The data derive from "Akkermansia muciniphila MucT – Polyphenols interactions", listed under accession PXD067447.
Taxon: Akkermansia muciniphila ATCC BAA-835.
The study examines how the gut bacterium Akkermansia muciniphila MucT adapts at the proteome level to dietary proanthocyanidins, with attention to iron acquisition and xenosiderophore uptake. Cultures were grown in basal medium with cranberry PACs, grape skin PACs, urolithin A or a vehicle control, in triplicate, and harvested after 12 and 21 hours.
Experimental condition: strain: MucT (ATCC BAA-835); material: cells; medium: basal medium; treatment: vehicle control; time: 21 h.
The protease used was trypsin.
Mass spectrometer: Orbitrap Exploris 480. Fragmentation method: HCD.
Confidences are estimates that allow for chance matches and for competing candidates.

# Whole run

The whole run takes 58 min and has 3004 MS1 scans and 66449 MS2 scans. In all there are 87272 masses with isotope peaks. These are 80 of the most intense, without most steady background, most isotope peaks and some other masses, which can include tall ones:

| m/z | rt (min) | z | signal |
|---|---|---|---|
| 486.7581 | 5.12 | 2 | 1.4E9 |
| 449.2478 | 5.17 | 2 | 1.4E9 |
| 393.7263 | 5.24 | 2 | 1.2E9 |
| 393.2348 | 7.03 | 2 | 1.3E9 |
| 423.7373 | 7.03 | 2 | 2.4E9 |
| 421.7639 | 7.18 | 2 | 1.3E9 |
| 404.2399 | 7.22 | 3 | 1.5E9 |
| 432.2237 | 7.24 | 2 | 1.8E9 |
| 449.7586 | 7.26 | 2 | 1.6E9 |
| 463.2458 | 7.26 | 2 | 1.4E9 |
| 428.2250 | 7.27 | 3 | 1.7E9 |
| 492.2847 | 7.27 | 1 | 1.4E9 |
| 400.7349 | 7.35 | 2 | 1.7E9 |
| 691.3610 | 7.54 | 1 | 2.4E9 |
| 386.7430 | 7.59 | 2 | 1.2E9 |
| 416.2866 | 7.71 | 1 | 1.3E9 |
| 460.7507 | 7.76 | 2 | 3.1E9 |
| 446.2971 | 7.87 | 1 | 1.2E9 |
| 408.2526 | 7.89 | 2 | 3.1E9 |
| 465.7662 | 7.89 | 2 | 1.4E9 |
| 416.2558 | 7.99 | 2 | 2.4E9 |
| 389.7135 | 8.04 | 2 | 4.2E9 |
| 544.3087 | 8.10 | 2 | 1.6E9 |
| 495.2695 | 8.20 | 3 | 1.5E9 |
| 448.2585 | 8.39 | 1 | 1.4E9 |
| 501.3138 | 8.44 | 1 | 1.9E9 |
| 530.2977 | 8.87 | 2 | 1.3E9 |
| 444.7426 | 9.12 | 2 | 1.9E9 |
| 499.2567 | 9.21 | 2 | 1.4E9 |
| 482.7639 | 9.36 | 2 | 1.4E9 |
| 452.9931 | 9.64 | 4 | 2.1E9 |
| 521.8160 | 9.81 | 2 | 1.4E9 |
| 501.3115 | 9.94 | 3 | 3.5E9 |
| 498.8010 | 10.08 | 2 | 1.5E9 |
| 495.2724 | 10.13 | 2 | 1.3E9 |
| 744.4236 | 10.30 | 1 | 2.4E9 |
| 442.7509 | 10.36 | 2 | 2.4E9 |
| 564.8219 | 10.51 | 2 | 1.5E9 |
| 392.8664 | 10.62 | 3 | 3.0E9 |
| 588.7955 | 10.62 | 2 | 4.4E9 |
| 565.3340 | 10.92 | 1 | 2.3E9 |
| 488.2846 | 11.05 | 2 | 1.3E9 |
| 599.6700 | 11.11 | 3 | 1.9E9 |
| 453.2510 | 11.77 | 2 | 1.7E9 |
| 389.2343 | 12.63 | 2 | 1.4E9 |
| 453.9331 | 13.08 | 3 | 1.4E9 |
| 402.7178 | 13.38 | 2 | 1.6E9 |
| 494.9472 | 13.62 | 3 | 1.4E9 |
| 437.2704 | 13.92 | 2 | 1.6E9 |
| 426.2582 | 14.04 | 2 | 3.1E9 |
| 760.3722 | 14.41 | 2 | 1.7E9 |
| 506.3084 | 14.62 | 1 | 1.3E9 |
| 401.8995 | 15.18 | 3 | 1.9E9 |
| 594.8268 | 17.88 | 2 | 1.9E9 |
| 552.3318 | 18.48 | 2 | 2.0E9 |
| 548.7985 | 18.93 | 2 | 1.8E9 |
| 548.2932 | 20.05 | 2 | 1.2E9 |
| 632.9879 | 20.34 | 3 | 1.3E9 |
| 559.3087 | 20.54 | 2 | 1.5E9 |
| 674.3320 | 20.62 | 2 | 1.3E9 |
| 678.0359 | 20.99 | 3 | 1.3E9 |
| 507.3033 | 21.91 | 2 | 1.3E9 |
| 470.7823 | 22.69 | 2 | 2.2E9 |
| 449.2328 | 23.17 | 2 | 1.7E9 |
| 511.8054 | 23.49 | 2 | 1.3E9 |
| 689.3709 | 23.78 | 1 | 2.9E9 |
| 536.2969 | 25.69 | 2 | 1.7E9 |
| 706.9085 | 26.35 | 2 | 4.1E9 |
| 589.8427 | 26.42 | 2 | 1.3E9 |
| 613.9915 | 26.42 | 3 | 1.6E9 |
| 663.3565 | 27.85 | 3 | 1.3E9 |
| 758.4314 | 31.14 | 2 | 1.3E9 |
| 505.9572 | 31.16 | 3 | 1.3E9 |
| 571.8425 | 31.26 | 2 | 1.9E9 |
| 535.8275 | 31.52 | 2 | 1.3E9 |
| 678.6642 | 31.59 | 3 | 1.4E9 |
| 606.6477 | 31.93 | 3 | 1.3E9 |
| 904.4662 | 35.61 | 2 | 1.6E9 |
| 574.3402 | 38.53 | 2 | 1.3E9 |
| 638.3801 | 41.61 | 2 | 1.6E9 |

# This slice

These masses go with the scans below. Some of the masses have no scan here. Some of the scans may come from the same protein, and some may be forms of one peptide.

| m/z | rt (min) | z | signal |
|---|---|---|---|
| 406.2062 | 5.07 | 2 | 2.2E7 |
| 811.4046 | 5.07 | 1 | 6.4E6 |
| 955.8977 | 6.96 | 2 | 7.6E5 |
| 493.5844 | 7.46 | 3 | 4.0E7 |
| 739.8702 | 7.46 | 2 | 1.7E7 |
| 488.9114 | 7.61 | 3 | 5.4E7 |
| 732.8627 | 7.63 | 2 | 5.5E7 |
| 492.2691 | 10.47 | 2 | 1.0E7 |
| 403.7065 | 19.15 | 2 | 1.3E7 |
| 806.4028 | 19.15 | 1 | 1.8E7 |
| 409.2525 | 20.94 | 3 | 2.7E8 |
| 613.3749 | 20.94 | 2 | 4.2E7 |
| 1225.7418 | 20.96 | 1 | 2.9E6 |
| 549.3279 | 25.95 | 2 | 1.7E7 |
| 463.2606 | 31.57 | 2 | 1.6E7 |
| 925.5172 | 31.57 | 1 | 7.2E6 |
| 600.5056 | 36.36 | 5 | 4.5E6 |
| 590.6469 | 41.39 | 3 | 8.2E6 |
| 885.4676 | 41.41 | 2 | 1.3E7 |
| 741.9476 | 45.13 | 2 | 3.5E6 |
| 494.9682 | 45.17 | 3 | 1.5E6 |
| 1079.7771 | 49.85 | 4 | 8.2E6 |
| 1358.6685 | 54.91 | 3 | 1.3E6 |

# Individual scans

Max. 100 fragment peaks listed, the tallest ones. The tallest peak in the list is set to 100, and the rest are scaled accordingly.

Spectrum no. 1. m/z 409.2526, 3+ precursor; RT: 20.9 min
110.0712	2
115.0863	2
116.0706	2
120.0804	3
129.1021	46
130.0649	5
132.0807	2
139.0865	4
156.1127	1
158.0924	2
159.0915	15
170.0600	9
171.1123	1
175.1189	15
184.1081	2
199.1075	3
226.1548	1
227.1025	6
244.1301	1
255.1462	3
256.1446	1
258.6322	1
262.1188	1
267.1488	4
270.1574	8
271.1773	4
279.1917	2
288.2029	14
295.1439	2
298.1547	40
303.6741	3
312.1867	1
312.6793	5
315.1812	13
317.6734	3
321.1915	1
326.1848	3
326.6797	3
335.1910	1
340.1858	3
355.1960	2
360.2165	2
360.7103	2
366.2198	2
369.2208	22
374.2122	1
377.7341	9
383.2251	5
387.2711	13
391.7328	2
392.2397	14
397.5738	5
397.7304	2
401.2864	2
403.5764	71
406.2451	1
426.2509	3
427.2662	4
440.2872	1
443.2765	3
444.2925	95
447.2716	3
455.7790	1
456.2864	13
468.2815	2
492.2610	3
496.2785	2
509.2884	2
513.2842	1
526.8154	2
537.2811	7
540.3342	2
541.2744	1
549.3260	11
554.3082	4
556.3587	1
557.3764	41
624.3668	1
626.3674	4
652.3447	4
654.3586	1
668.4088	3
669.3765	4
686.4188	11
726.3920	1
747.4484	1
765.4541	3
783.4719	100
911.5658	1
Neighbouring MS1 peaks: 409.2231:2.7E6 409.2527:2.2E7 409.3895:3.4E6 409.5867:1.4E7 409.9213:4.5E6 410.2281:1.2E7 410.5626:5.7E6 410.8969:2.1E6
Assigned peaks: y1 +R = 175.1189; y2 +I = 288.2029; y3 +V = 387.2711; y4 +G = 444.2925; y5 +L = 557.3764; y5(2+) = 279.1917; y6 +E = 686.4188; y7 +P = 783.4719; y7(2+) = 392.2397; y8 +K = 911.5658; y8(2+) = 456.2864; y9(2+) +W = 549.3260; b2 +KW = 315.1812; b2(2+) = 158.0924; b3 +K = 443.2765; b4 +P = 540.3342; b5 +E = 669.3765; b5(2+) = 335.1910; b6(2+) +L = 391.7328; y2-NH3 = 271.1773; y4-NH3 = 427.2662; y6-H2O = 668.4088; y7-H2O = 765.4541; b2-NH3 = 298.1547; b3-NH3 = 426.2509; b5-NH3 = 652.3447; b5-H2O(2+) = 326.1848; b5-NH3(2+) = 326.6797; parent-NH3(3+) = 403.5764; internal-LG = 171.1123; internal-PE-CO = 199.1075; internal-KP = 226.1548; internal-PE = 227.1025; internal-PEL = 340.1858; internal-KPE = 355.1960; internal-KPEL = 468.2815; internal-PELGV = 496.2785; internal-WKPE = 541.2744; imm(W) = 159.0915
Peptide call: KWKPELGVIR [0.99]
Source protein: Glucan endo-1,3-beta-D-glucosidase (Amuc_0724, B2UQ26)

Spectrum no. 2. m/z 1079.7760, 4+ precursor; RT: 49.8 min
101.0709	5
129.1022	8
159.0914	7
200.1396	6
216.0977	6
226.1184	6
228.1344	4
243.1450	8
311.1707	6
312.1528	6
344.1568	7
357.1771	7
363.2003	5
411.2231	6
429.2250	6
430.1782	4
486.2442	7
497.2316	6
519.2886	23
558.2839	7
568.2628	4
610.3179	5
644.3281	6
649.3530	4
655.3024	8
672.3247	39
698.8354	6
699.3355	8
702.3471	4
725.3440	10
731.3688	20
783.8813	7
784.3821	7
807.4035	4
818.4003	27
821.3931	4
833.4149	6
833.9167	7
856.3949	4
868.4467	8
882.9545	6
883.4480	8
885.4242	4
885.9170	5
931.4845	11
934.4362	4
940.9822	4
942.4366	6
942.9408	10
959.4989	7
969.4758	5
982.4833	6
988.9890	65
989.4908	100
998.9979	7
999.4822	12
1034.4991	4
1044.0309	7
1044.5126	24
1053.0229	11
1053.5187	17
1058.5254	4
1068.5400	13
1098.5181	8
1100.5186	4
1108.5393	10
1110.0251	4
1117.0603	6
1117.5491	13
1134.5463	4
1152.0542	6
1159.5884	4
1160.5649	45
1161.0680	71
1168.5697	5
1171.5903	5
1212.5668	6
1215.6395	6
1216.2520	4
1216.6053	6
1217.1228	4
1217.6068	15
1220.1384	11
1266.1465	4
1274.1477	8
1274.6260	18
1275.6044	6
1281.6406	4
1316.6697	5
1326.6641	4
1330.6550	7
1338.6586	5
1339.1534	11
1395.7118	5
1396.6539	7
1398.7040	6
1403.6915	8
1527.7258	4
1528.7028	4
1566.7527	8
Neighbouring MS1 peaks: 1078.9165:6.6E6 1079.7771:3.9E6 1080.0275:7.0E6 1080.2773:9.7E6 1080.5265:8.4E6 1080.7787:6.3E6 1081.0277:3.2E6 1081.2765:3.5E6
Assigned peaks: y3 +STR = 363.2003; y5 +GV = 519.2886; y7 +PD = 731.3688; y8 +S = 818.4003; y9 +L = 931.4845; y10 +H = 1068.5400; y12 +TF = 1316.6697; y13 +S = 1403.6915; y13(2+) = 702.3471; y14 +Y = 1566.7527; y14(2+) = 783.8813; y15(2+) +V = 833.4149; y16(2+) +V = 882.9545; y18(2+) +PD = 988.9890; y19(2+) +Q = 1053.0229; y20(2+) +Q = 1117.0603; y21(2+) +S = 1160.5649; y22(2+) +I = 1217.1228; y23(2+) +N = 1274.1477; y24(2+) +E = 1338.6586; b2 +NK = 243.1450; b3 +W = 429.2250; b4 +G = 486.2442; b5 +W = 672.3247; b7 +PV = 868.4467; b8 +N = 982.4833; b10 +GE = 1168.5697; b11 +I = 1281.6406; b12 +D = 1396.6539; b12(2+) = 698.8354; b13 +M = 1527.7258; b15(2+) +LE = 885.4242; b16(2+) +N = 942.4366; b17(2+) +I = 998.9979; y7-H2O(2+) = 357.1771; y19-H2O(2+) = 1044.0309; y19-NH3(2+) = 1044.5126; y20-NH3(2+) = 1108.5393; y21-NH3(2+) = 1152.0542; b2-NH3 = 226.1184; b5-NH3 = 655.3024; a5 = 644.3281; internal-NI-CO = 200.1396; internal-SQ = 216.0977; internal-NI = 228.1344; internal-PVN = 311.1707; internal-PDV = 312.1528; internal-SQQ = 344.1568; internal-PDVV = 411.2231; internal-KWGW = 558.2839; internal-PVNGEI = 610.3179; imm(Q) = 101.0709; imm(W) = 159.0914; b12(2+) 13C = 699.3355; y14(2+) 13C = 784.3821; y15(2+) 13C = 833.9167; b16(2+) 13C = 942.9408; y18(2+) 13C = 989.4908; y19(2+) 13C = 1053.5187; y21(2+) 13C = 1161.0680; y24(2+) 13C = 1339.1534
Peptide call: NKWGWPVNGEIDMLENISQQPDVVYSTFHLSPDGVSTR [0.99]
Source protein: Glucan endo-1,3-beta-D-glucosidase (Amuc_0724, B2UQ26)

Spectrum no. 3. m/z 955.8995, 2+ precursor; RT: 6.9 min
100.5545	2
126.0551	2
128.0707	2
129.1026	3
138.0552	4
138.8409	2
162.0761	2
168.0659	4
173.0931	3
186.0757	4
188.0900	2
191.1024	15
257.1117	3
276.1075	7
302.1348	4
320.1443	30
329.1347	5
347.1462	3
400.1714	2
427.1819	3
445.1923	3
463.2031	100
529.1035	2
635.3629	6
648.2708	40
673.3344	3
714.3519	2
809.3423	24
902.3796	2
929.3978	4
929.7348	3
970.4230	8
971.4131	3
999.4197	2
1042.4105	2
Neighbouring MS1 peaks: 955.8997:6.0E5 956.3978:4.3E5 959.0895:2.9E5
Assigned peaks: none made
Peptide call: no confident match

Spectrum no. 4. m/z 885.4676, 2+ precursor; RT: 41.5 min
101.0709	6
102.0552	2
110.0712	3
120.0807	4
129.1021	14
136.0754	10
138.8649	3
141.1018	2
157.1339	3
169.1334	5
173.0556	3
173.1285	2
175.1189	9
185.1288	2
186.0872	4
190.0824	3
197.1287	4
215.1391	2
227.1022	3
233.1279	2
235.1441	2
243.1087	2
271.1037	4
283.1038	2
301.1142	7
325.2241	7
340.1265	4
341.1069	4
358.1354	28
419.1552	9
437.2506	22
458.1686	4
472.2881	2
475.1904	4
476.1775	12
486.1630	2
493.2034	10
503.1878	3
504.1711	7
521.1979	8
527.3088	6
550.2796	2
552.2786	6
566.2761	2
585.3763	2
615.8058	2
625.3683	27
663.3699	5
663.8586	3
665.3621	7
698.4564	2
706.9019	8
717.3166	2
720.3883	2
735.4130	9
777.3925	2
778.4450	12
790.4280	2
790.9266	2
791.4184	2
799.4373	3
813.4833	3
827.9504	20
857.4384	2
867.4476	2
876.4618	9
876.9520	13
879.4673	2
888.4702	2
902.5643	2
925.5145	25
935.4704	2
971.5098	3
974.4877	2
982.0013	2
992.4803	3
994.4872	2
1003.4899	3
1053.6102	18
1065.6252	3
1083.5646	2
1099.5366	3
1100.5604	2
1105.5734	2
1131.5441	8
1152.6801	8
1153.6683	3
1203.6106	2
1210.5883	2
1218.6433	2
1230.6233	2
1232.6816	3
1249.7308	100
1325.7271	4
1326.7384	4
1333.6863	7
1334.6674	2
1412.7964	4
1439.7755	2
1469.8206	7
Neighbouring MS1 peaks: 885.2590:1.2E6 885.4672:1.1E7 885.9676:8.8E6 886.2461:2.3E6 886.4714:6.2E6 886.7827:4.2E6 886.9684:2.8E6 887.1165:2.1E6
Assigned peaks: y1 +R = 175.1189; y3 +YV = 437.2506; y4 +D = 552.2786; y5 +I = 665.3621; y6 +L = 778.4450; y7 +F = 925.5145; y8 +K = 1053.6102; y8(2+) = 527.3088; y9 +V = 1152.6801; y10 +P = 1249.7308; y10(2+) = 625.3683; y11 +Y = 1412.7964; y11(2+) = 706.9019; y12 +G = 1469.8206; y12(2+) = 735.4130; y13(2+) +Q = 799.4373; y14(2+) +G = 827.9504; b2 +DG = 173.0556; b3 +Q = 301.1142; b4 +G = 358.1354; b5 +Y = 521.1979; b7 +PV = 717.3166; b9 +KF = 992.4803; b10 +L = 1105.5734; b11 +I = 1218.6433; b12 +D = 1333.6863; y13-H2O(2+) = 790.4280; y13-NH3(2+) = 790.9266; b3-H2O = 283.1038; b4-H2O = 340.1265; b4-NH3 = 341.1069; b5-H2O = 503.1878; b5-NH3 = 504.1711; a5 = 493.2034; parent-H2O(2+) = 876.4618; parent-NH3(2+) = 876.9520; internal-PV-CO = 169.1334; internal-GQ = 186.0872; internal-PV = 197.1287; internal-GQG = 243.1087; internal-PVK = 325.2241; internal-PVKF = 472.2881; internal-PVKFL = 585.3763; internal-PVKFLI = 698.4564; imm(Q) = 101.0709; imm(F) = 120.0807; imm(Y) = 136.0754
Peptide call: DGQGYPVKFLIDYVR [0.99]
Source protein: Glucan endo-1,3-beta-D-glucosidase (Amuc_0724, B2UQ26)

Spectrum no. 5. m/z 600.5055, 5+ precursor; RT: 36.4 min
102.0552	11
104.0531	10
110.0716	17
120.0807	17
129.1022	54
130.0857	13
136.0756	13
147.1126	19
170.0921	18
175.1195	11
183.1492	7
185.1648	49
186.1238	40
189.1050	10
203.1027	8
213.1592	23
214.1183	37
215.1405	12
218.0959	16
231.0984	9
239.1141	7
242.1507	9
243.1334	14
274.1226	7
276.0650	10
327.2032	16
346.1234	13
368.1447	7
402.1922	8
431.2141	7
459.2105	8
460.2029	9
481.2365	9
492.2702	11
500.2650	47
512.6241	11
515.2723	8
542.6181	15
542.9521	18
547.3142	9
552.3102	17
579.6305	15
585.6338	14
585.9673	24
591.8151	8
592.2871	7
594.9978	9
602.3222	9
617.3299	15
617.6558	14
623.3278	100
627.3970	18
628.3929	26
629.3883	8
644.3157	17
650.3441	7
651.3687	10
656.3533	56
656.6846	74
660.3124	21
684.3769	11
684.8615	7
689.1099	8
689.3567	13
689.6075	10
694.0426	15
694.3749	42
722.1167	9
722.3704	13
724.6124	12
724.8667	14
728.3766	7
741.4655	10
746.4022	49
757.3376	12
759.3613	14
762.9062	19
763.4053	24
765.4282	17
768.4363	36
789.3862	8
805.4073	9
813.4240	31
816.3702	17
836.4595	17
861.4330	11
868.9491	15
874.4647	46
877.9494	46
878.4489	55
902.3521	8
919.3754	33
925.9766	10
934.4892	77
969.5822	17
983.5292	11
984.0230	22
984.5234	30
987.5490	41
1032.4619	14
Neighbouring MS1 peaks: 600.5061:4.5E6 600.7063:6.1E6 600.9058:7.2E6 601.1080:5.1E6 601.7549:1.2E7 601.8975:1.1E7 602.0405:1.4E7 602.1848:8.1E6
Assigned peaks: y1 +K = 147.1126; y4 +NYK = 552.3102; y6 +NV = 765.4282; y7 +A = 836.4595; y8 +F = 983.5292; y8(2+) = 492.2702; y11(2+) +FEK = 694.3749; y12(2+) +H = 762.9062; y13(2+) +T = 813.4240; y13(3+) = 542.6181; y14(2+) +E = 877.9494; y14(3+) = 585.6338; y15(2+) +L = 934.4892; y15(3+) = 623.3278; y16(2+) +V = 984.0230; y16(3+) = 656.3533; y17(3+) +L = 694.0426; y18(3+) +C = 728.3766; b3 +NMR = 402.1922; b4 +L = 515.2723; b5 +E = 644.3157; b7 +DG = 816.3702; b8 +C = 919.3754; b9 +L = 1032.4619; y1-H2O = 129.1022; y1-NH3 = 130.0857; y14-H2O(2+) = 868.9491; y15-NH3(2+) = 925.9766; b8-NH3 = 902.3521; a2 = 218.0959; internal-GCL = 274.1226; internal-DGC = 276.0650; imm(E) = 102.0552; imm(M) = 104.0531; imm(H) = 110.0716; imm(F) = 120.0807; imm(Y) = 136.0756; y13(3+) 13C = 542.9521; y14(3+) 13C = 585.9673; y16(3+) 13C = 656.6846; y12(2+) 13C = 763.4053; y14(2+) 13C = 878.4489; y16(2+) 13C = 984.5234
Peptide call: NMRLEDGCLVLETHFEKFANVNYKK [0.99]
Source protein: Glucan endo-1,3-beta-D-glucosidase (Amuc_0724, B2UQ26)
Probably co-isolated: NVLQFVPMPR (2+, m/z 600.83): y1 = 175.1195; b2 = 214.1183; b3 = 327.2032; y4 = 500.2650; y6 = 746.4022; y7 = 874.4647; y8 = 987.5490

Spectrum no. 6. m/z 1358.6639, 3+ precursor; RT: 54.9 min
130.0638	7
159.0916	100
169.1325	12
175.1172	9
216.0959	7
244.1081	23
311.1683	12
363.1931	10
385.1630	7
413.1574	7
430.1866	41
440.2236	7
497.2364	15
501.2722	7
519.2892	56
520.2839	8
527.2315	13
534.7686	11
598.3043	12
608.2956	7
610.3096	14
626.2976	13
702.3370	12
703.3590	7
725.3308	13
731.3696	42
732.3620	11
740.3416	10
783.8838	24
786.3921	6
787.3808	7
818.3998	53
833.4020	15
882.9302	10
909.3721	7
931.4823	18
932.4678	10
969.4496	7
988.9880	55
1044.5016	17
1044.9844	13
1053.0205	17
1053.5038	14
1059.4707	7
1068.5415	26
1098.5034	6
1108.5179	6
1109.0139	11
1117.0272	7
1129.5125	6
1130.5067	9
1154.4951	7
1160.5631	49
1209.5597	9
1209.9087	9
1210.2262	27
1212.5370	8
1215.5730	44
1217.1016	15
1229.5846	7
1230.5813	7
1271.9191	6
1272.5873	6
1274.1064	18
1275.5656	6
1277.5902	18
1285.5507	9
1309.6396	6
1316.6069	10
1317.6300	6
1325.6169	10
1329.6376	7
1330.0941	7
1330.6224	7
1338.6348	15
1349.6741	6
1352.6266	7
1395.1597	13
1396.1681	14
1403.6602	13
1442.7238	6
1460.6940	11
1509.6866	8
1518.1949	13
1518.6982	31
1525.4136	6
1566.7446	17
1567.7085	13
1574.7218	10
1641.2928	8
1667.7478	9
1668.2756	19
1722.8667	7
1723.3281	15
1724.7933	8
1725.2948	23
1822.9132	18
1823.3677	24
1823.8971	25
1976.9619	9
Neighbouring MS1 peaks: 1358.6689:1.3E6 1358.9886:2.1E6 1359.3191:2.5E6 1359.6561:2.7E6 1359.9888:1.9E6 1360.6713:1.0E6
Against scan 2, the neutral mass is about 242.11 Da lighter. Recurring here: that scan's y14, y14(2+), y15(2+), y18(2+), y19(2+), y21(2+), y22(2+) and y24(2+).
Assigned peaks: y1 +R = 175.1172; y3 +ST = 363.1931; y5 +GV = 519.2892; y7 +PD = 731.3696; y8 +S = 818.3998; y9 +L = 931.4823; y10 +H = 1068.5415; y10(2+) = 534.7686; y13 +STF = 1403.6602; y13(2+) = 702.3370; y14 +Y = 1566.7446; y14(2+) = 783.8838; y15(2+) +V = 833.4020; y16(2+) +V = 882.9302; y18 +PD = 1976.9619; y18(2+) = 988.9880; y19(2+) +Q = 1053.0205; y20(2+) +Q = 1117.0272; y21(2+) +S = 1160.5631; y22(2+) +I = 1217.1016; y23(2+) +N = 1274.1064; y24(2+) +E = 1338.6348; y25(2+) +L = 1395.1597; y26(2+) +M = 1460.6940; y27(2+) +D = 1518.1949; y31(2+) = 1724.7933; y33(2+) +PV = 1822.9132; y33(3+) = 1215.5730; b2 +WG = 244.1081; b3 +W = 430.1866; b4 +P = 527.2315; b5 +V = 626.2976; b6 +N = 740.3416; b10 = 1154.4951; b11 +M = 1285.5507; y5-H2O = 501.2722; y19-NH3(2+) = 1044.5016; y20-NH3(2+) = 1108.5179; y24-H2O(2+) = 1329.6376; b5-H2O = 608.2956; b8-NH3 = 909.3721; b13-H2O = 1509.6866; a5 = 598.3043; parent-H2O(3+) = 1352.6266; internal-SQ = 216.0959; internal-PVN = 311.1683; internal-GWPV = 440.2236; imm(W) = 159.0916; y20-NH3(2+) 13C = 1109.0139; y27(2+) 13C = 1518.6982; y31(2+) 13C = 1725.2948
Peptide call: WGWPVNGEIDMLENISQQPDVVYSTFHLSPDGVSTR [0.90]
Source protein: Glucan endo-1,3-beta-D-glucosidase (Amuc_0724, B2UQ26)

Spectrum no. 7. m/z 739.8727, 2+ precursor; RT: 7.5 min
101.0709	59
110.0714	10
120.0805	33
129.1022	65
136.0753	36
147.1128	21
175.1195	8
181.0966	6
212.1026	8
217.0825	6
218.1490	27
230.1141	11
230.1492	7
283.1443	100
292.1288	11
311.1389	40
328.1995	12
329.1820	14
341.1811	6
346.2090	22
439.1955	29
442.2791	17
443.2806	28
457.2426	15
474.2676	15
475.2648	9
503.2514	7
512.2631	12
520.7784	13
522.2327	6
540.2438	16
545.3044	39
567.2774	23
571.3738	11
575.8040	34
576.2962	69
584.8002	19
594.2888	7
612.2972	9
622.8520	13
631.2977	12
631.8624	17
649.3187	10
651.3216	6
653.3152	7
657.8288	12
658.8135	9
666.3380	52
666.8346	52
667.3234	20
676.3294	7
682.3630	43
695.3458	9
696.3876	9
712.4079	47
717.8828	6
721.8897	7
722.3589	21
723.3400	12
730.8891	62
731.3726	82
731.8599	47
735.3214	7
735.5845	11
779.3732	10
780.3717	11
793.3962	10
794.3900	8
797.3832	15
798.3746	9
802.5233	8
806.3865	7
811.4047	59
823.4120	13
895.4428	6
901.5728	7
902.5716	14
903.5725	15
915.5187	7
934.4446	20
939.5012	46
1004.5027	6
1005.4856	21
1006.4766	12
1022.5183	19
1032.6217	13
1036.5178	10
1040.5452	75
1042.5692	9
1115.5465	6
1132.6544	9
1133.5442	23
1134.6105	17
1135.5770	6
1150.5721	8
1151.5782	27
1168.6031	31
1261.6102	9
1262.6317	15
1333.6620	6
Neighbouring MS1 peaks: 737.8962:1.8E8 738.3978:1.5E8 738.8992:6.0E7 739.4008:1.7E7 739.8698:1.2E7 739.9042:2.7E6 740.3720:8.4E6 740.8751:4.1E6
Assigned peaks: y1 +K = 147.1128; y2 +A = 218.1490; y3 +Q = 346.2090; y4 +Q = 474.2676; y5 +A = 545.3044; y6 +H = 682.3630; y7 +E = 811.4047; y8 +K = 939.5012; y9 +T = 1040.5452; y9(2+) = 520.7784; y10 +Q = 1168.6031; y10(2+) = 584.8002; y11(2+) +Y = 666.3380; b2 +FY = 311.1389; b3 +Q = 439.1955; b4 +T = 540.2438; b6 +KE = 797.3832; b7 +H = 934.4446; b8 +A = 1005.4856; b8(2+) = 503.2514; b9 +Q = 1133.5442; b9(2+) = 567.2774; b10 +Q = 1261.6102; b10(2+) = 631.2977; y1-H2O = 129.1022; y3-H2O = 328.1995; y3-NH3 = 329.1820; y4-NH3 = 457.2426; y7-H2O = 793.3962; y7-NH3 = 794.3900; y9-NH3(2+) = 512.2631; y10-NH3 = 1151.5782; y10-H2O(2+) = 575.8040; y10-NH3(2+) = 576.2962; y11-NH3(2+) = 657.8288; b4-H2O = 522.2327; b5-NH3 = 651.3216; b6-H2O = 779.3732; b9-H2O = 1115.5465; a2 = 283.1443; parent-NH3(2+) = 731.3726; internal-QT-H2O = 212.1026; internal-QT = 230.1141; internal-TK = 230.1492; internal-YQ = 292.1288; imm(Q) = 101.0709; imm(H) = 110.0714; imm(F) = 120.0805; imm(Y) = 136.0753; y11(2+) 13C = 666.8346
Peptide call: FYQTKEHAQQAK [0.99]
Source protein: Glucan endo-1,3-beta-D-glucosidase (Amuc_0724, B2UQ26)

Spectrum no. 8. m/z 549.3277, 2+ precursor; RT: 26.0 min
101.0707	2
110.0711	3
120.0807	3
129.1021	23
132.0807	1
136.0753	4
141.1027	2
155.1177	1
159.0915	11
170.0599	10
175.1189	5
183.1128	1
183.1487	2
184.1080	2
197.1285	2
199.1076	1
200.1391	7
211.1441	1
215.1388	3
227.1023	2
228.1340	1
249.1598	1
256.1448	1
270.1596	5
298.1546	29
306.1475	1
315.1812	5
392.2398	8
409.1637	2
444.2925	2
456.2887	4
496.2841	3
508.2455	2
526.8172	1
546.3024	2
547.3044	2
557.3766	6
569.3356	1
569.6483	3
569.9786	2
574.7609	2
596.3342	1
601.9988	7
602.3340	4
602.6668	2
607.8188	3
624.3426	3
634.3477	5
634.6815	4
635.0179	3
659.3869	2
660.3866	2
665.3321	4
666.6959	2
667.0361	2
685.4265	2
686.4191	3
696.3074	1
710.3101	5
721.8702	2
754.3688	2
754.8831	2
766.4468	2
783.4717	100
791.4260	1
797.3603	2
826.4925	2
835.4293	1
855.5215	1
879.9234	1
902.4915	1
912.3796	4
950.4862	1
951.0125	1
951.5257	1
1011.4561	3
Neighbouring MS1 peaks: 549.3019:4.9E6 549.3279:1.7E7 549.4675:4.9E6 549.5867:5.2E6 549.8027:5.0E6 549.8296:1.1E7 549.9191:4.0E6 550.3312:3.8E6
Relative to scan 1, the neutral mass is about 128.10 Da lighter. The peaks in common include that scan's y1, y4, y5, y6, y7, y7(2+) and y8(2+). Moved by the same mass: that scan's b3 to 315.1812 (b2 here).
Assigned peaks: y1 +R = 175.1189; y4 +GVI = 444.2925; y5 +L = 557.3766; y6 +E = 686.4191; y7 +P = 783.4717; y7(2+) = 392.2398; y8(2+) +K = 456.2887; b2 +WK = 315.1812; y7-NH3 = 766.4468; b2-NH3 = 298.1546; internal-PE-CO = 199.1076; internal-PE = 227.1023; imm(W) = 159.0915
Peptide call: WKPELGVIR [0.99]
Source protein: Glucan endo-1,3-beta-D-glucosidase (Amuc_0724, B2UQ26)

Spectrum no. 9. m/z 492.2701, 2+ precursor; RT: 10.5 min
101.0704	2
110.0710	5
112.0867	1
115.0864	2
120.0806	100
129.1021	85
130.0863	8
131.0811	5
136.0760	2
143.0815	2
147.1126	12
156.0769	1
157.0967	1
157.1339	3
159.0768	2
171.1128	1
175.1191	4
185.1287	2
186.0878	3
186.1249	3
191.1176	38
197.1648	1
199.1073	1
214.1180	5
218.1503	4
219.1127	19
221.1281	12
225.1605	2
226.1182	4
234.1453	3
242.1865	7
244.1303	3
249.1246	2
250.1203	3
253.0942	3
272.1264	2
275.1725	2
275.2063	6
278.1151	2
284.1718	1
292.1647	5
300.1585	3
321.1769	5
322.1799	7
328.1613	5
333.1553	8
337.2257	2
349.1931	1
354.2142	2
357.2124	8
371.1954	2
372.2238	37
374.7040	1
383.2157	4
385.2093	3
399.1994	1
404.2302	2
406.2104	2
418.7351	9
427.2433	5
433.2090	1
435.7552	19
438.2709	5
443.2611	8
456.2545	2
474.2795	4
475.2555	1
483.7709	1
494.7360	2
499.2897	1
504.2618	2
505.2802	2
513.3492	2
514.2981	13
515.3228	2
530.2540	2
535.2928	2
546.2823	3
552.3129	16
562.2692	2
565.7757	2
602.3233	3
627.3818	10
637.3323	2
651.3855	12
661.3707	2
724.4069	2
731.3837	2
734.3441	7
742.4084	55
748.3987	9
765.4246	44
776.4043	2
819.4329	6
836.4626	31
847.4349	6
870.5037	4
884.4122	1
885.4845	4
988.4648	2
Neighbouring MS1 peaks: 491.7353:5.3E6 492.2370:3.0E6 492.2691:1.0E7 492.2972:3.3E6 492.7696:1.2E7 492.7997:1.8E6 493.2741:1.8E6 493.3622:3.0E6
Compared with scan 5, this peptide measures about 2014.97 Da lighter. The peaks in common include scan 5's y1, y4, y6 and y7.
Assigned peaks: y1 +K = 147.1126; y2 +K = 275.2063; y3 +Y = 438.2709; y4 +N = 552.3129; y5 +V = 651.3855; y6 +N = 765.4246; y6(2+) = 383.2157; y7 +A = 836.4626; y7(2+) = 418.7351; b2 +FA = 219.1127; b3 +N = 333.1553; y1-H2O = 129.1021; y1-NH3 = 130.0863; y6-NH3 = 748.3987; y6-NH3(2+) = 374.7040; y7-NH3 = 819.4329; a2 = 191.1176; internal-AN = 186.0878; internal-NV-CO = 186.1249; internal-NV = 214.1180; internal-NY-CO = 250.1203; internal-NY = 278.1151; internal-YK = 292.1647; internal-NVN = 328.1613; internal-ANVN = 399.1994; internal-NYK = 406.2104; internal-VNYK = 505.2802; imm(F) = 120.0806; imm(Y) = 136.0760
Peptide call: FANVNYKK [0.99]
Source protein: Glucan endo-1,3-beta-D-glucosidase (Amuc_0724, B2UQ26)

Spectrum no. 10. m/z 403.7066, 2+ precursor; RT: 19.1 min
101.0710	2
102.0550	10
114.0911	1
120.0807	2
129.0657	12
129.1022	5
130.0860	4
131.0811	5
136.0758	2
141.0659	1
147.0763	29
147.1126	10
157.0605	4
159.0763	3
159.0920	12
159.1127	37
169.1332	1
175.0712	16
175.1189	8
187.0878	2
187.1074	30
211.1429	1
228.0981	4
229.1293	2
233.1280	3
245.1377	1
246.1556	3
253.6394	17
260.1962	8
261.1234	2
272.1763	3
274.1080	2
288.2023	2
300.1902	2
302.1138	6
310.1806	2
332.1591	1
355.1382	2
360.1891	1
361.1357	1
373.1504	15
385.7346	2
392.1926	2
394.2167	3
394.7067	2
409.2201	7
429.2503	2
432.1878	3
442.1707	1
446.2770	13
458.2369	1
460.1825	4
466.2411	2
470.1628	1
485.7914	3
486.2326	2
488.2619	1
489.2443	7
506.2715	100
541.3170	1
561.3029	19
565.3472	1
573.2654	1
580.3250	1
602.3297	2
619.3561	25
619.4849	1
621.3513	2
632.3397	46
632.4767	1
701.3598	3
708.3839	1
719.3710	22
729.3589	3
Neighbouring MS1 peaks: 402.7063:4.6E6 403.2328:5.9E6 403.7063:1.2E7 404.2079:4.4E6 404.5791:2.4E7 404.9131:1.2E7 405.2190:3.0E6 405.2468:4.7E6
Assigned peaks: y1 +K = 147.1126; y2 +I = 260.1962; y3 +W = 446.2770; y4 +D = 561.3029; y5 +A = 632.3397; y6 +S = 719.3710; y6(2+) = 360.1891; b2 +SS = 175.0712; b4 +AD = 361.1357; y1-H2O = 129.1022; y1-NH3 = 130.0860; y3-NH3 = 429.2503; y6-H2O = 701.3598; b2-H2O = 157.0605; b3-H2O = 228.0981; a2 = 147.0763; internal-ADW = 373.1504; internal-SADW = 460.1825; internal-ADWI = 486.2326; imm(W) = 159.0920
Peptide call: SSADWIK [0.99]
Source protein: Glucan endo-1,3-beta-D-glucosidase (Amuc_0724, B2UQ26)
Probably co-isolated: SVIPYAR (2+, m/z 403.23): y1 = 175.1189; b2 = 187.1074; y2 = 246.1556; b3 = 300.1902; y3 = 409.2201; y4 = 506.2715; y5 = 619.3561

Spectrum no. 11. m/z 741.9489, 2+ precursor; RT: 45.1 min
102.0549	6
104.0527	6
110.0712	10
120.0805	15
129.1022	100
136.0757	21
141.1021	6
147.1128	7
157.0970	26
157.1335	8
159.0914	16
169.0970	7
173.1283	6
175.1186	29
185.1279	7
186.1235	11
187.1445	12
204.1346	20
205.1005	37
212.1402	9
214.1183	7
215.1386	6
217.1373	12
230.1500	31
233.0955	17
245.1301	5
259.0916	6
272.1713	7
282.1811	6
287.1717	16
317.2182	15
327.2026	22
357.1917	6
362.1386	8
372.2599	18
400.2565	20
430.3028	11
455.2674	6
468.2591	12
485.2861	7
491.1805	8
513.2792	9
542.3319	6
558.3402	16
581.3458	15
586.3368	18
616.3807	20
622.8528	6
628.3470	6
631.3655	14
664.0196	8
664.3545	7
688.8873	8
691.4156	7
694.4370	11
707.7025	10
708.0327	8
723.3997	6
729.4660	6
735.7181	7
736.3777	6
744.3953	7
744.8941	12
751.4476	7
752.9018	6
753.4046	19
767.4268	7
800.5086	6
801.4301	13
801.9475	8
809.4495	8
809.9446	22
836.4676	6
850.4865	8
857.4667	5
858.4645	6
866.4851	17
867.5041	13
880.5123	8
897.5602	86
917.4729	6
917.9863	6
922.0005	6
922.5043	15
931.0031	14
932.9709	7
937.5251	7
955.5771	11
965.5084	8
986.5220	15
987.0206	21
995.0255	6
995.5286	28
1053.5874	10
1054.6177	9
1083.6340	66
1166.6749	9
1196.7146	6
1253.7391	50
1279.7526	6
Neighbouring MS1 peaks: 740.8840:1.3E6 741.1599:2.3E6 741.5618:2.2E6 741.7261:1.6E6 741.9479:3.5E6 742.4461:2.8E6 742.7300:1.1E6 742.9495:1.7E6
Assigned peaks: y1 +K = 147.1128; y2 +G = 204.1346; y3 +L = 317.2182; y4 +L = 430.3028; y5 +W = 616.3807; y6 +I = 729.4660; y7 +A = 800.5086; y8 +P = 897.5602; y9 +W = 1083.6340; y10 +I = 1196.7146; y11 +G = 1253.7391; y12(2+) +K = 691.4156; b2 +TK = 230.1500; b3 +G = 287.1717; b4 +I = 400.2565; b5 +W = 586.3368; b8 +PAI = 867.5041; b9 +W = 1053.5874; b10 +L = 1166.6749; b11 +L = 1279.7526; y1-H2O = 129.1022; y2-H2O = 186.1235; b2-H2O = 212.1402; b8-NH3 = 850.4865; a4 = 372.2599; a5 = 558.3402; internal-PAI = 282.1811; internal-GIW = 357.1917; internal-IWPA = 468.2591; internal-KGIW = 485.2861; internal-PAIWL = 581.3458; imm(W) = 159.0914
Peptide call: TKGIWPAIWLLGK [0.99]
Source protein: Glucan endo-1,3-beta-D-glucosidase (Amuc_0724, B2UQ26)

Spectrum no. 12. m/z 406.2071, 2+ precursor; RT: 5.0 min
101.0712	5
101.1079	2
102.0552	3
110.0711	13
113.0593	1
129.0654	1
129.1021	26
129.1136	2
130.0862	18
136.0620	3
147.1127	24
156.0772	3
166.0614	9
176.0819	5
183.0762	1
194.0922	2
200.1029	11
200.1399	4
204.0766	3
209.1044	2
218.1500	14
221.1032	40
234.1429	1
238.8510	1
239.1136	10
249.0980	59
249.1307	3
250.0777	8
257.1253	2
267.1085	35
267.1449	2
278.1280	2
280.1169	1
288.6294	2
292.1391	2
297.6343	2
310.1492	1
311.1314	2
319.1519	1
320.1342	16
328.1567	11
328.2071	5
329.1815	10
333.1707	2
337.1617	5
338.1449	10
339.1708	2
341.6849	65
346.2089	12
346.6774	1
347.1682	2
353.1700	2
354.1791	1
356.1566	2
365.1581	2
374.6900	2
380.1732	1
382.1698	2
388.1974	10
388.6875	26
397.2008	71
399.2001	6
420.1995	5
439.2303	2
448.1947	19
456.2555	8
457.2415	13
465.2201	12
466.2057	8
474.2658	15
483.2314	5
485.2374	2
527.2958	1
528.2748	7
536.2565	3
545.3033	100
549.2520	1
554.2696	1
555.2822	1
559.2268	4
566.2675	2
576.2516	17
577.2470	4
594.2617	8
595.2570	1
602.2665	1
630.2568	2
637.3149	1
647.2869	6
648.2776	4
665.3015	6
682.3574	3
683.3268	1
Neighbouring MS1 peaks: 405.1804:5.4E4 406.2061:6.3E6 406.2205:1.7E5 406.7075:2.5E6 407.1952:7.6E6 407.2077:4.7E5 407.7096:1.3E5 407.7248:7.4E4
Against scan 7, the neutral mass is about 667.33 Da lighter. The peaks in common include that scan's y1, y2, y3, y4, y5 and y6. Shifted by that mass, divided by the ion's charge: scan 7's b7 to 267.1085 (b2 here), b8 to 338.1449 (b3 here), b9 to 466.2057 (b4 here), b10(2+) to 297.6343 (b5(2+) here).
Assigned peaks: y1 +K = 147.1127; y2 +A = 218.1500; y3 +Q = 346.2089; y4 +Q = 474.2658; y5 +A = 545.3033; y6 +H = 682.3574; y6(2+) = 341.6849; b2 +EH = 267.1085; b3 +A = 338.1449; b4 +Q = 466.2057; b5 +Q = 594.2617; b5(2+) = 297.6343; b6 +A = 665.3015; y1-H2O = 129.1021; y1-NH3 = 130.0862; y2-H2O = 200.1399; y3-NH3 = 329.1815; y4-H2O = 456.2555; y4-NH3 = 457.2415; y5-NH3 = 528.2748; y6-NH3(2+) = 333.1707; b2-H2O = 249.0980; b3-H2O = 320.1342; b4-H2O = 448.1947; b5-H2O = 576.2516; b5-H2O(2+) = 288.6294; b6-H2O = 647.2869; b6-NH3 = 648.2776; a1 = 102.0552; a2 = 239.1136; a3 = 310.1492; a5 = 566.2675; parent-H2O(2+) = 397.2008; internal-AQ = 200.1029; internal-HA = 209.1044; internal-QQ = 257.1253; internal-HAQ = 337.1617; internal-AQQA = 399.2001; internal-HAQQ = 465.2201; imm(Q) = 101.0712; imm(K) = 101.1079; imm(H) = 110.0711
Peptide call: EHAQQAK [0.99]
Source protein: Glucan endo-1,3-beta-D-glucosidase (Amuc_0724, B2UQ26)

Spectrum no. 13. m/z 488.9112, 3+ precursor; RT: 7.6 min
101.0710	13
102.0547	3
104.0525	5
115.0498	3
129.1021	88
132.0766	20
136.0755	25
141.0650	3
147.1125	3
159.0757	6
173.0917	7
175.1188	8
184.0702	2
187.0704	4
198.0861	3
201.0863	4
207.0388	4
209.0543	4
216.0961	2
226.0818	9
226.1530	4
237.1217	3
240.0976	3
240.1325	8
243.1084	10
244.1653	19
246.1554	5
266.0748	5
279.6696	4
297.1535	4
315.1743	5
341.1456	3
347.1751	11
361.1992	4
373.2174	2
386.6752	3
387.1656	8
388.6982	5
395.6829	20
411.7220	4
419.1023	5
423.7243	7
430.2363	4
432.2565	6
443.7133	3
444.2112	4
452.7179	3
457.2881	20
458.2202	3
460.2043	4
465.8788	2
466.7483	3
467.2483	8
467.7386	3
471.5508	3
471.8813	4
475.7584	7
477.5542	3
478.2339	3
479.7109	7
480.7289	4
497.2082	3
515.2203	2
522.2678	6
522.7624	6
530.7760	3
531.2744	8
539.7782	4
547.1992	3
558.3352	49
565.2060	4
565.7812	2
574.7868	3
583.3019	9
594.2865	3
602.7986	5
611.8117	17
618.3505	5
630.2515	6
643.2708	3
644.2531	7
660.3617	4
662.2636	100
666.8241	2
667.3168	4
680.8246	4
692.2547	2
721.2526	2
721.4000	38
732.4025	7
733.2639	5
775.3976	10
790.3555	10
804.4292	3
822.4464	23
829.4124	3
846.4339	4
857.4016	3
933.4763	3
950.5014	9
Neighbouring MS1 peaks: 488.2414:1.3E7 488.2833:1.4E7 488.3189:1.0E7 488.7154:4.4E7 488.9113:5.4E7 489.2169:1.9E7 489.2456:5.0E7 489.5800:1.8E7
Assigned peaks: y1 +K = 147.1125; y2 +P = 244.1653; y4 +GR = 457.2881; y5 +T = 558.3352; y5(2+) = 279.6696; y6 +Y = 721.4000; y6(2+) = 361.1992; y7 +T = 822.4464; y7(2+) = 411.7220; y8 +Q = 950.5014; y8(2+) = 475.7584; y9(2+) +Q = 539.7782; y10(2+) +S = 583.3019; y11(2+) +G = 611.8117; b2 +NQ = 243.1084; b4 +GS = 387.1656; b5 +Q = 515.2203; b6 +Q = 643.2708; y1-H2O = 129.1021; y2-H2O = 226.1530; y7-H2O = 804.4292; y8-NH3 = 933.4763; y8-H2O(2+) = 466.7483; y8-NH3(2+) = 467.2483; y9-H2O(2+) = 530.7760; y9-NH3(2+) = 531.2744; y10-NH3(2+) = 574.7868; y11-H2O(2+) = 602.7986; b2-NH3 = 226.0818; b5-H2O = 497.2082; internal-TGR = 315.1743; imm(Q) = 101.0710; imm(Y) = 136.0755
Peptide call: NQGSQQTYTGRPK [0.99]
Source protein: Glucan endo-1,3-beta-D-glucosidase (Amuc_0724, B2UQ26)
Probably co-isolated: GEKPCDCPK (2+, m/z 488.72): b2 = 187.0704; y3 = 347.1751; y5 = 565.2060; b6 = 630.2515; y6 = 662.2636; b7 = 733.2639; y7 = 790.3555

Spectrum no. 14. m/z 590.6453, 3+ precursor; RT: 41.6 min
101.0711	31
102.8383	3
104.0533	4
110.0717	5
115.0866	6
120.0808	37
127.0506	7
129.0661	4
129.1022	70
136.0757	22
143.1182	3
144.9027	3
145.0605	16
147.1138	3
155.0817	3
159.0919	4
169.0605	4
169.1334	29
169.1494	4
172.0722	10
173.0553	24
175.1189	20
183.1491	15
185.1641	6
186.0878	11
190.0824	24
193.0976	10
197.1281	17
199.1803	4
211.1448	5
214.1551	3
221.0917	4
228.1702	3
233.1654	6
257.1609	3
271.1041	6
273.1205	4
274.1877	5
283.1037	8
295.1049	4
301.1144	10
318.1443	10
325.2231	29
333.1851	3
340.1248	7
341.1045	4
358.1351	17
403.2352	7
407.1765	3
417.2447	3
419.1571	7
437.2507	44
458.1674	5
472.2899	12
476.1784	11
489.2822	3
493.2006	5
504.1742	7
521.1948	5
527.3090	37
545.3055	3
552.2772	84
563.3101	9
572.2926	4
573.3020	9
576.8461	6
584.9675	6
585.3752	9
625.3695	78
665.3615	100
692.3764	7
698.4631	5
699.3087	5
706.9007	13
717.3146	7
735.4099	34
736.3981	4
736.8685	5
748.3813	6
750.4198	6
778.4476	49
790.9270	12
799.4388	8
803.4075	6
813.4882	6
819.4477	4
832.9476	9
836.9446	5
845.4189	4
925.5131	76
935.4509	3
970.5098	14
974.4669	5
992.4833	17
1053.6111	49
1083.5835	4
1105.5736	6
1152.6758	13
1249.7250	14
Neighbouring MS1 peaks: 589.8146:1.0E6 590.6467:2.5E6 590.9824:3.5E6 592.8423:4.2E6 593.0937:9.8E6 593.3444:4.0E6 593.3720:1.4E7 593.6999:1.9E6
Same neutral mass as scan 4, at another charge and at about the same time. The peaks in common include that scan's y8, y8(2+), y9, y10, y10(2+), y11(2+), y12(2+) and y13(2+).
Assigned peaks: y1 +R = 175.1189; y2 +V = 274.1877; y3 +Y = 437.2507; y4 +D = 552.2772; y5 +I = 665.3615; y5(2+) = 333.1851; y6 +L = 778.4476; y7 +F = 925.5131; y8 +K = 1053.6111; y8(2+) = 527.3090; y9 +V = 1152.6758; y9(2+) = 576.8461; y10 +P = 1249.7250; y10(2+) = 625.3695; y11(2+) +Y = 706.9007; y12(2+) +G = 735.4099; y13(2+) +Q = 799.4388; b2 +DG = 173.0553; b3 +Q = 301.1144; b4 +G = 358.1351; b5 +Y = 521.1948; b7 +PV = 717.3146; b8 +K = 845.4189; b9 +F = 992.4833; b10 +L = 1105.5736; y2-NH3 = 257.1609; y13-NH3(2+) = 790.9270; b3-H2O = 283.1037; b4-H2O = 340.1248; b4-NH3 = 341.1045; b5-NH3 = 504.1742; b7-H2O = 699.3087; b9-H2O = 974.4669; a2 = 145.0605; a3 = 273.1205; a5 = 493.2006; parent-NH3(3+) = 584.9675; internal-PV-CO = 169.1334; internal-GQ = 186.0878; internal-GY-CO = 193.0976; internal-PV = 197.1281; internal-GY = 221.0917; internal-VK = 228.1702; internal-GYP = 318.1443; internal-PVK = 325.2231; internal-PVKF = 472.2899; internal-PVKFL = 585.3752; internal-PVKFLI = 698.4631; imm(Q) = 101.0711; imm(F) = 120.0808; imm(Y) = 136.0757
Peptide call: DGQGYPVKFLIDYVR [0.99]
Source protein: Glucan endo-1,3-beta-D-glucosidase (Amuc_0724, B2UQ26)

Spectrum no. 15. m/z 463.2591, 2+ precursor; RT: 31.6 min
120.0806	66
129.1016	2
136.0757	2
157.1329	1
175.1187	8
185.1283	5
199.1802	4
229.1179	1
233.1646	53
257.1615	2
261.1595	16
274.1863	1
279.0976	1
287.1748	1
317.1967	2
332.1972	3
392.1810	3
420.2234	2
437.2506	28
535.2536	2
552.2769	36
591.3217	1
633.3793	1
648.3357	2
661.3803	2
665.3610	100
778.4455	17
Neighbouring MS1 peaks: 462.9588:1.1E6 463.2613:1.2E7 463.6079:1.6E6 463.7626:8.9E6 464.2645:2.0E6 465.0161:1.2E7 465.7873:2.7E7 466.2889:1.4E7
Compared with scan 14, this peptide measures about 844.41 Da lighter. The peaks in common include that scan's y1, y2, y3, y4, y5 and y6. Shifted by that mass: scan 14's b10 to 261.1595 (b2 here).
Assigned peaks: y1 +R = 175.1187; y2 +V = 274.1863; y3 +Y = 437.2506; y4 +D = 552.2769; y5 +I = 665.3610; y6 +L = 778.4455; b2 +FL = 261.1595; y2-NH3 = 257.1615; y3-NH3 = 420.2234; y4-NH3 = 535.2536; y5-NH3 = 648.3357; a2 = 233.1646; internal-ID = 229.1179; internal-DY = 279.0976; internal-IDY = 392.1810; imm(F) = 120.0806; imm(Y) = 136.0757
Peptide call: FLIDYVR [0.99]
Source protein: Glucan endo-1,3-beta-D-glucosidase (Amuc_0724, B2UQ26)

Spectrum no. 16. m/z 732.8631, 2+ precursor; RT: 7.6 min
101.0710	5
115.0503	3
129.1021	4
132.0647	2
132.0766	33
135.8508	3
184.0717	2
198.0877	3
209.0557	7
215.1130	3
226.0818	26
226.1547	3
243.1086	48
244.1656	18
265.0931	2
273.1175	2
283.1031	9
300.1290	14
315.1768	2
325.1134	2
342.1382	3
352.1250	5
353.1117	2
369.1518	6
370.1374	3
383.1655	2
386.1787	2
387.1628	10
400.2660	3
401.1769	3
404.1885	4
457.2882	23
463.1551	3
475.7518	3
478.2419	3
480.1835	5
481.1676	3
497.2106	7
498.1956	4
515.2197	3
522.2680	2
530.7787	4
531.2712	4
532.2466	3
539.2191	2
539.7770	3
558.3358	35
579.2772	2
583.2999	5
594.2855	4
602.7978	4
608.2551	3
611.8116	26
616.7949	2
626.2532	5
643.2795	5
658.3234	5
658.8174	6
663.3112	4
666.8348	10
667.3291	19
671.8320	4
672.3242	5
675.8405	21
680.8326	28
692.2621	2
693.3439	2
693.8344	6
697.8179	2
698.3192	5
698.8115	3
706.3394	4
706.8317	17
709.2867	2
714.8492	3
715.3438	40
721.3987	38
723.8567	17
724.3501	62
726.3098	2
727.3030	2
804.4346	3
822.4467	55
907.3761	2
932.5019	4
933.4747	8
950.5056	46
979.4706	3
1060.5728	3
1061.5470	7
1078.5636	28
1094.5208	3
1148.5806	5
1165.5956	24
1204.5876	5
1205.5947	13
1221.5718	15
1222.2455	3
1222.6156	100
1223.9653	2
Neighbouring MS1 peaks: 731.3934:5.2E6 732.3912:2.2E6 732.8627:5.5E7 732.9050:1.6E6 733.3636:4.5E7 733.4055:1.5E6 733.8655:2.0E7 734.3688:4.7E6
The same neutral mass as scan 13, at another charge and at about the same time. Shared peaks include that scan's y4, y5, y6, y7, y8, y8(2+), y10(2+) and y11(2+).
Assigned peaks: y2 +PK = 244.1656; y3 +R = 400.2660; y4 +G = 457.2882; y5 +T = 558.3358; y6 +Y = 721.3987; y7 +T = 822.4467; y8 +Q = 950.5056; y8(2+) = 475.7518; y9 +Q = 1078.5636; y10 +S = 1165.5956; y10(2+) = 583.2999; y11 +G = 1222.6156; y11(2+) = 611.8116; y12(2+) +Q = 675.8405; b2 +NQ = 243.1086; b3 +G = 300.1290; b4 +S = 387.1628; b5 +Q = 515.2197; b6 +Q = 643.2795; y1-H2O = 129.1021; y2-H2O = 226.1547; y7-H2O = 804.4346; y8-H2O = 932.5019; y8-NH3 = 933.4747; y9-H2O(2+) = 530.7787; y9-NH3(2+) = 531.2712; y11-NH3 = 1205.5947; y12-H2O(2+) = 666.8348; y12-NH3(2+) = 667.3291; b2-NH3 = 226.0818; b3-NH3 = 283.1031; b4-H2O = 369.1518; b4-NH3 = 370.1374; b5-H2O = 497.2106; b5-NH3 = 498.1956; b6-NH3 = 626.2532; b7-H2O = 726.3098; b7-NH3 = 727.3030; a2 = 215.1130; parent-H2O(2+) = 723.8567; parent-NH3(2+) = 724.3501; internal-QGS = 273.1175; internal-TGR = 315.1768; internal-QGSQ = 401.1769; internal-YTGR = 478.2419; imm(Q) = 101.0710
Peptide call: NQGSQQTYTGRPK [0.99]
Source protein: Glucan endo-1,3-beta-D-glucosidase (Amuc_0724, B2UQ26)

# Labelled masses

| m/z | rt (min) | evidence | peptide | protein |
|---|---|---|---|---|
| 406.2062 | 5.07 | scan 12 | EHAQQAK | Glucan endo-1,3-beta-D-glucosidase (B2UQ26) |
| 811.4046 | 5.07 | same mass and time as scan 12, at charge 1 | EHAQQAK | Glucan endo-1,3-beta-D-glucosidase (B2UQ26) |
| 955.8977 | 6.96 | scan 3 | unknown | - |
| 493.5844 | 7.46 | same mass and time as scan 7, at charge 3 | FYQTKEHAQQAK | Glucan endo-1,3-beta-D-glucosidase (B2UQ26) |
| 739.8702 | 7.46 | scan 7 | FYQTKEHAQQAK | Glucan endo-1,3-beta-D-glucosidase (B2UQ26) |
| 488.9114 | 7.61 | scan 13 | NQGSQQTYTGRPK | Glucan endo-1,3-beta-D-glucosidase (B2UQ26) |
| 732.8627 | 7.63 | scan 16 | NQGSQQTYTGRPK | Glucan endo-1,3-beta-D-glucosidase (B2UQ26) |
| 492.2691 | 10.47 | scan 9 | FANVNYKK | Glucan endo-1,3-beta-D-glucosidase (B2UQ26) |
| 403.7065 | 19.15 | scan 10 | SSADWIK | Glucan endo-1,3-beta-D-glucosidase (B2UQ26) |
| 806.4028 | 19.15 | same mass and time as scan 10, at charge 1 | SSADWIK | Glucan endo-1,3-beta-D-glucosidase (B2UQ26) |
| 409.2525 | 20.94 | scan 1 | KWKPELGVIR | Glucan endo-1,3-beta-D-glucosidase (B2UQ26) |
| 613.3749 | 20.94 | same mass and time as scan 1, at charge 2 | KWKPELGVIR | Glucan endo-1,3-beta-D-glucosidase (B2UQ26) |
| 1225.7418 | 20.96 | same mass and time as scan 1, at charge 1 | KWKPELGVIR | Glucan endo-1,3-beta-D-glucosidase (B2UQ26) |
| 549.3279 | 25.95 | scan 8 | WKPELGVIR | Glucan endo-1,3-beta-D-glucosidase (B2UQ26) |
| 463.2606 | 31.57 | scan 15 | FLIDYVR | Glucan endo-1,3-beta-D-glucosidase (B2UQ26) |
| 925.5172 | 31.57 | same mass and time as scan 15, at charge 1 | FLIDYVR | Glucan endo-1,3-beta-D-glucosidase (B2UQ26) |
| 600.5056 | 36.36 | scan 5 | NMRLEDGCLVLETHFEKFANVNYKK | Glucan endo-1,3-beta-D-glucosidase (B2UQ26) |
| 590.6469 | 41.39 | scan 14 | DGQGYPVKFLIDYVR | Glucan endo-1,3-beta-D-glucosidase (B2UQ26) |
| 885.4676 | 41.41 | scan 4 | DGQGYPVKFLIDYVR | Glucan endo-1,3-beta-D-glucosidase (B2UQ26) |
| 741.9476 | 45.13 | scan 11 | TKGIWPAIWLLGK | Glucan endo-1,3-beta-D-glucosidase (B2UQ26) |
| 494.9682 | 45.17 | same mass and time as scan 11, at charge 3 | TKGIWPAIWLLGK | Glucan endo-1,3-beta-D-glucosidase (B2UQ26) |
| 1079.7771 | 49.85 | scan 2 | NKWGWPVNGEIDMLENISQQPDVVYSTFHLSPDGVSTR | Glucan endo-1,3-beta-D-glucosidase (B2UQ26) |
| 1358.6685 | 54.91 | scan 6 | WGWPVNGEIDMLENISQQPDVVYSTFHLSPDGVSTR | Glucan endo-1,3-beta-D-glucosidase (B2UQ26) |

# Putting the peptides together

- Scans 1, 2, 4, 5, 6, 7, 8, 9, 10, 11, 12, 13, 14, 15 and 16: 13 peptides of Glucan endo-1,3-beta-D-glucosidase (Amuc_0724, B2UQ26). These scans cover residues 35-89, 123-173 and 252-278 of its 290 residues.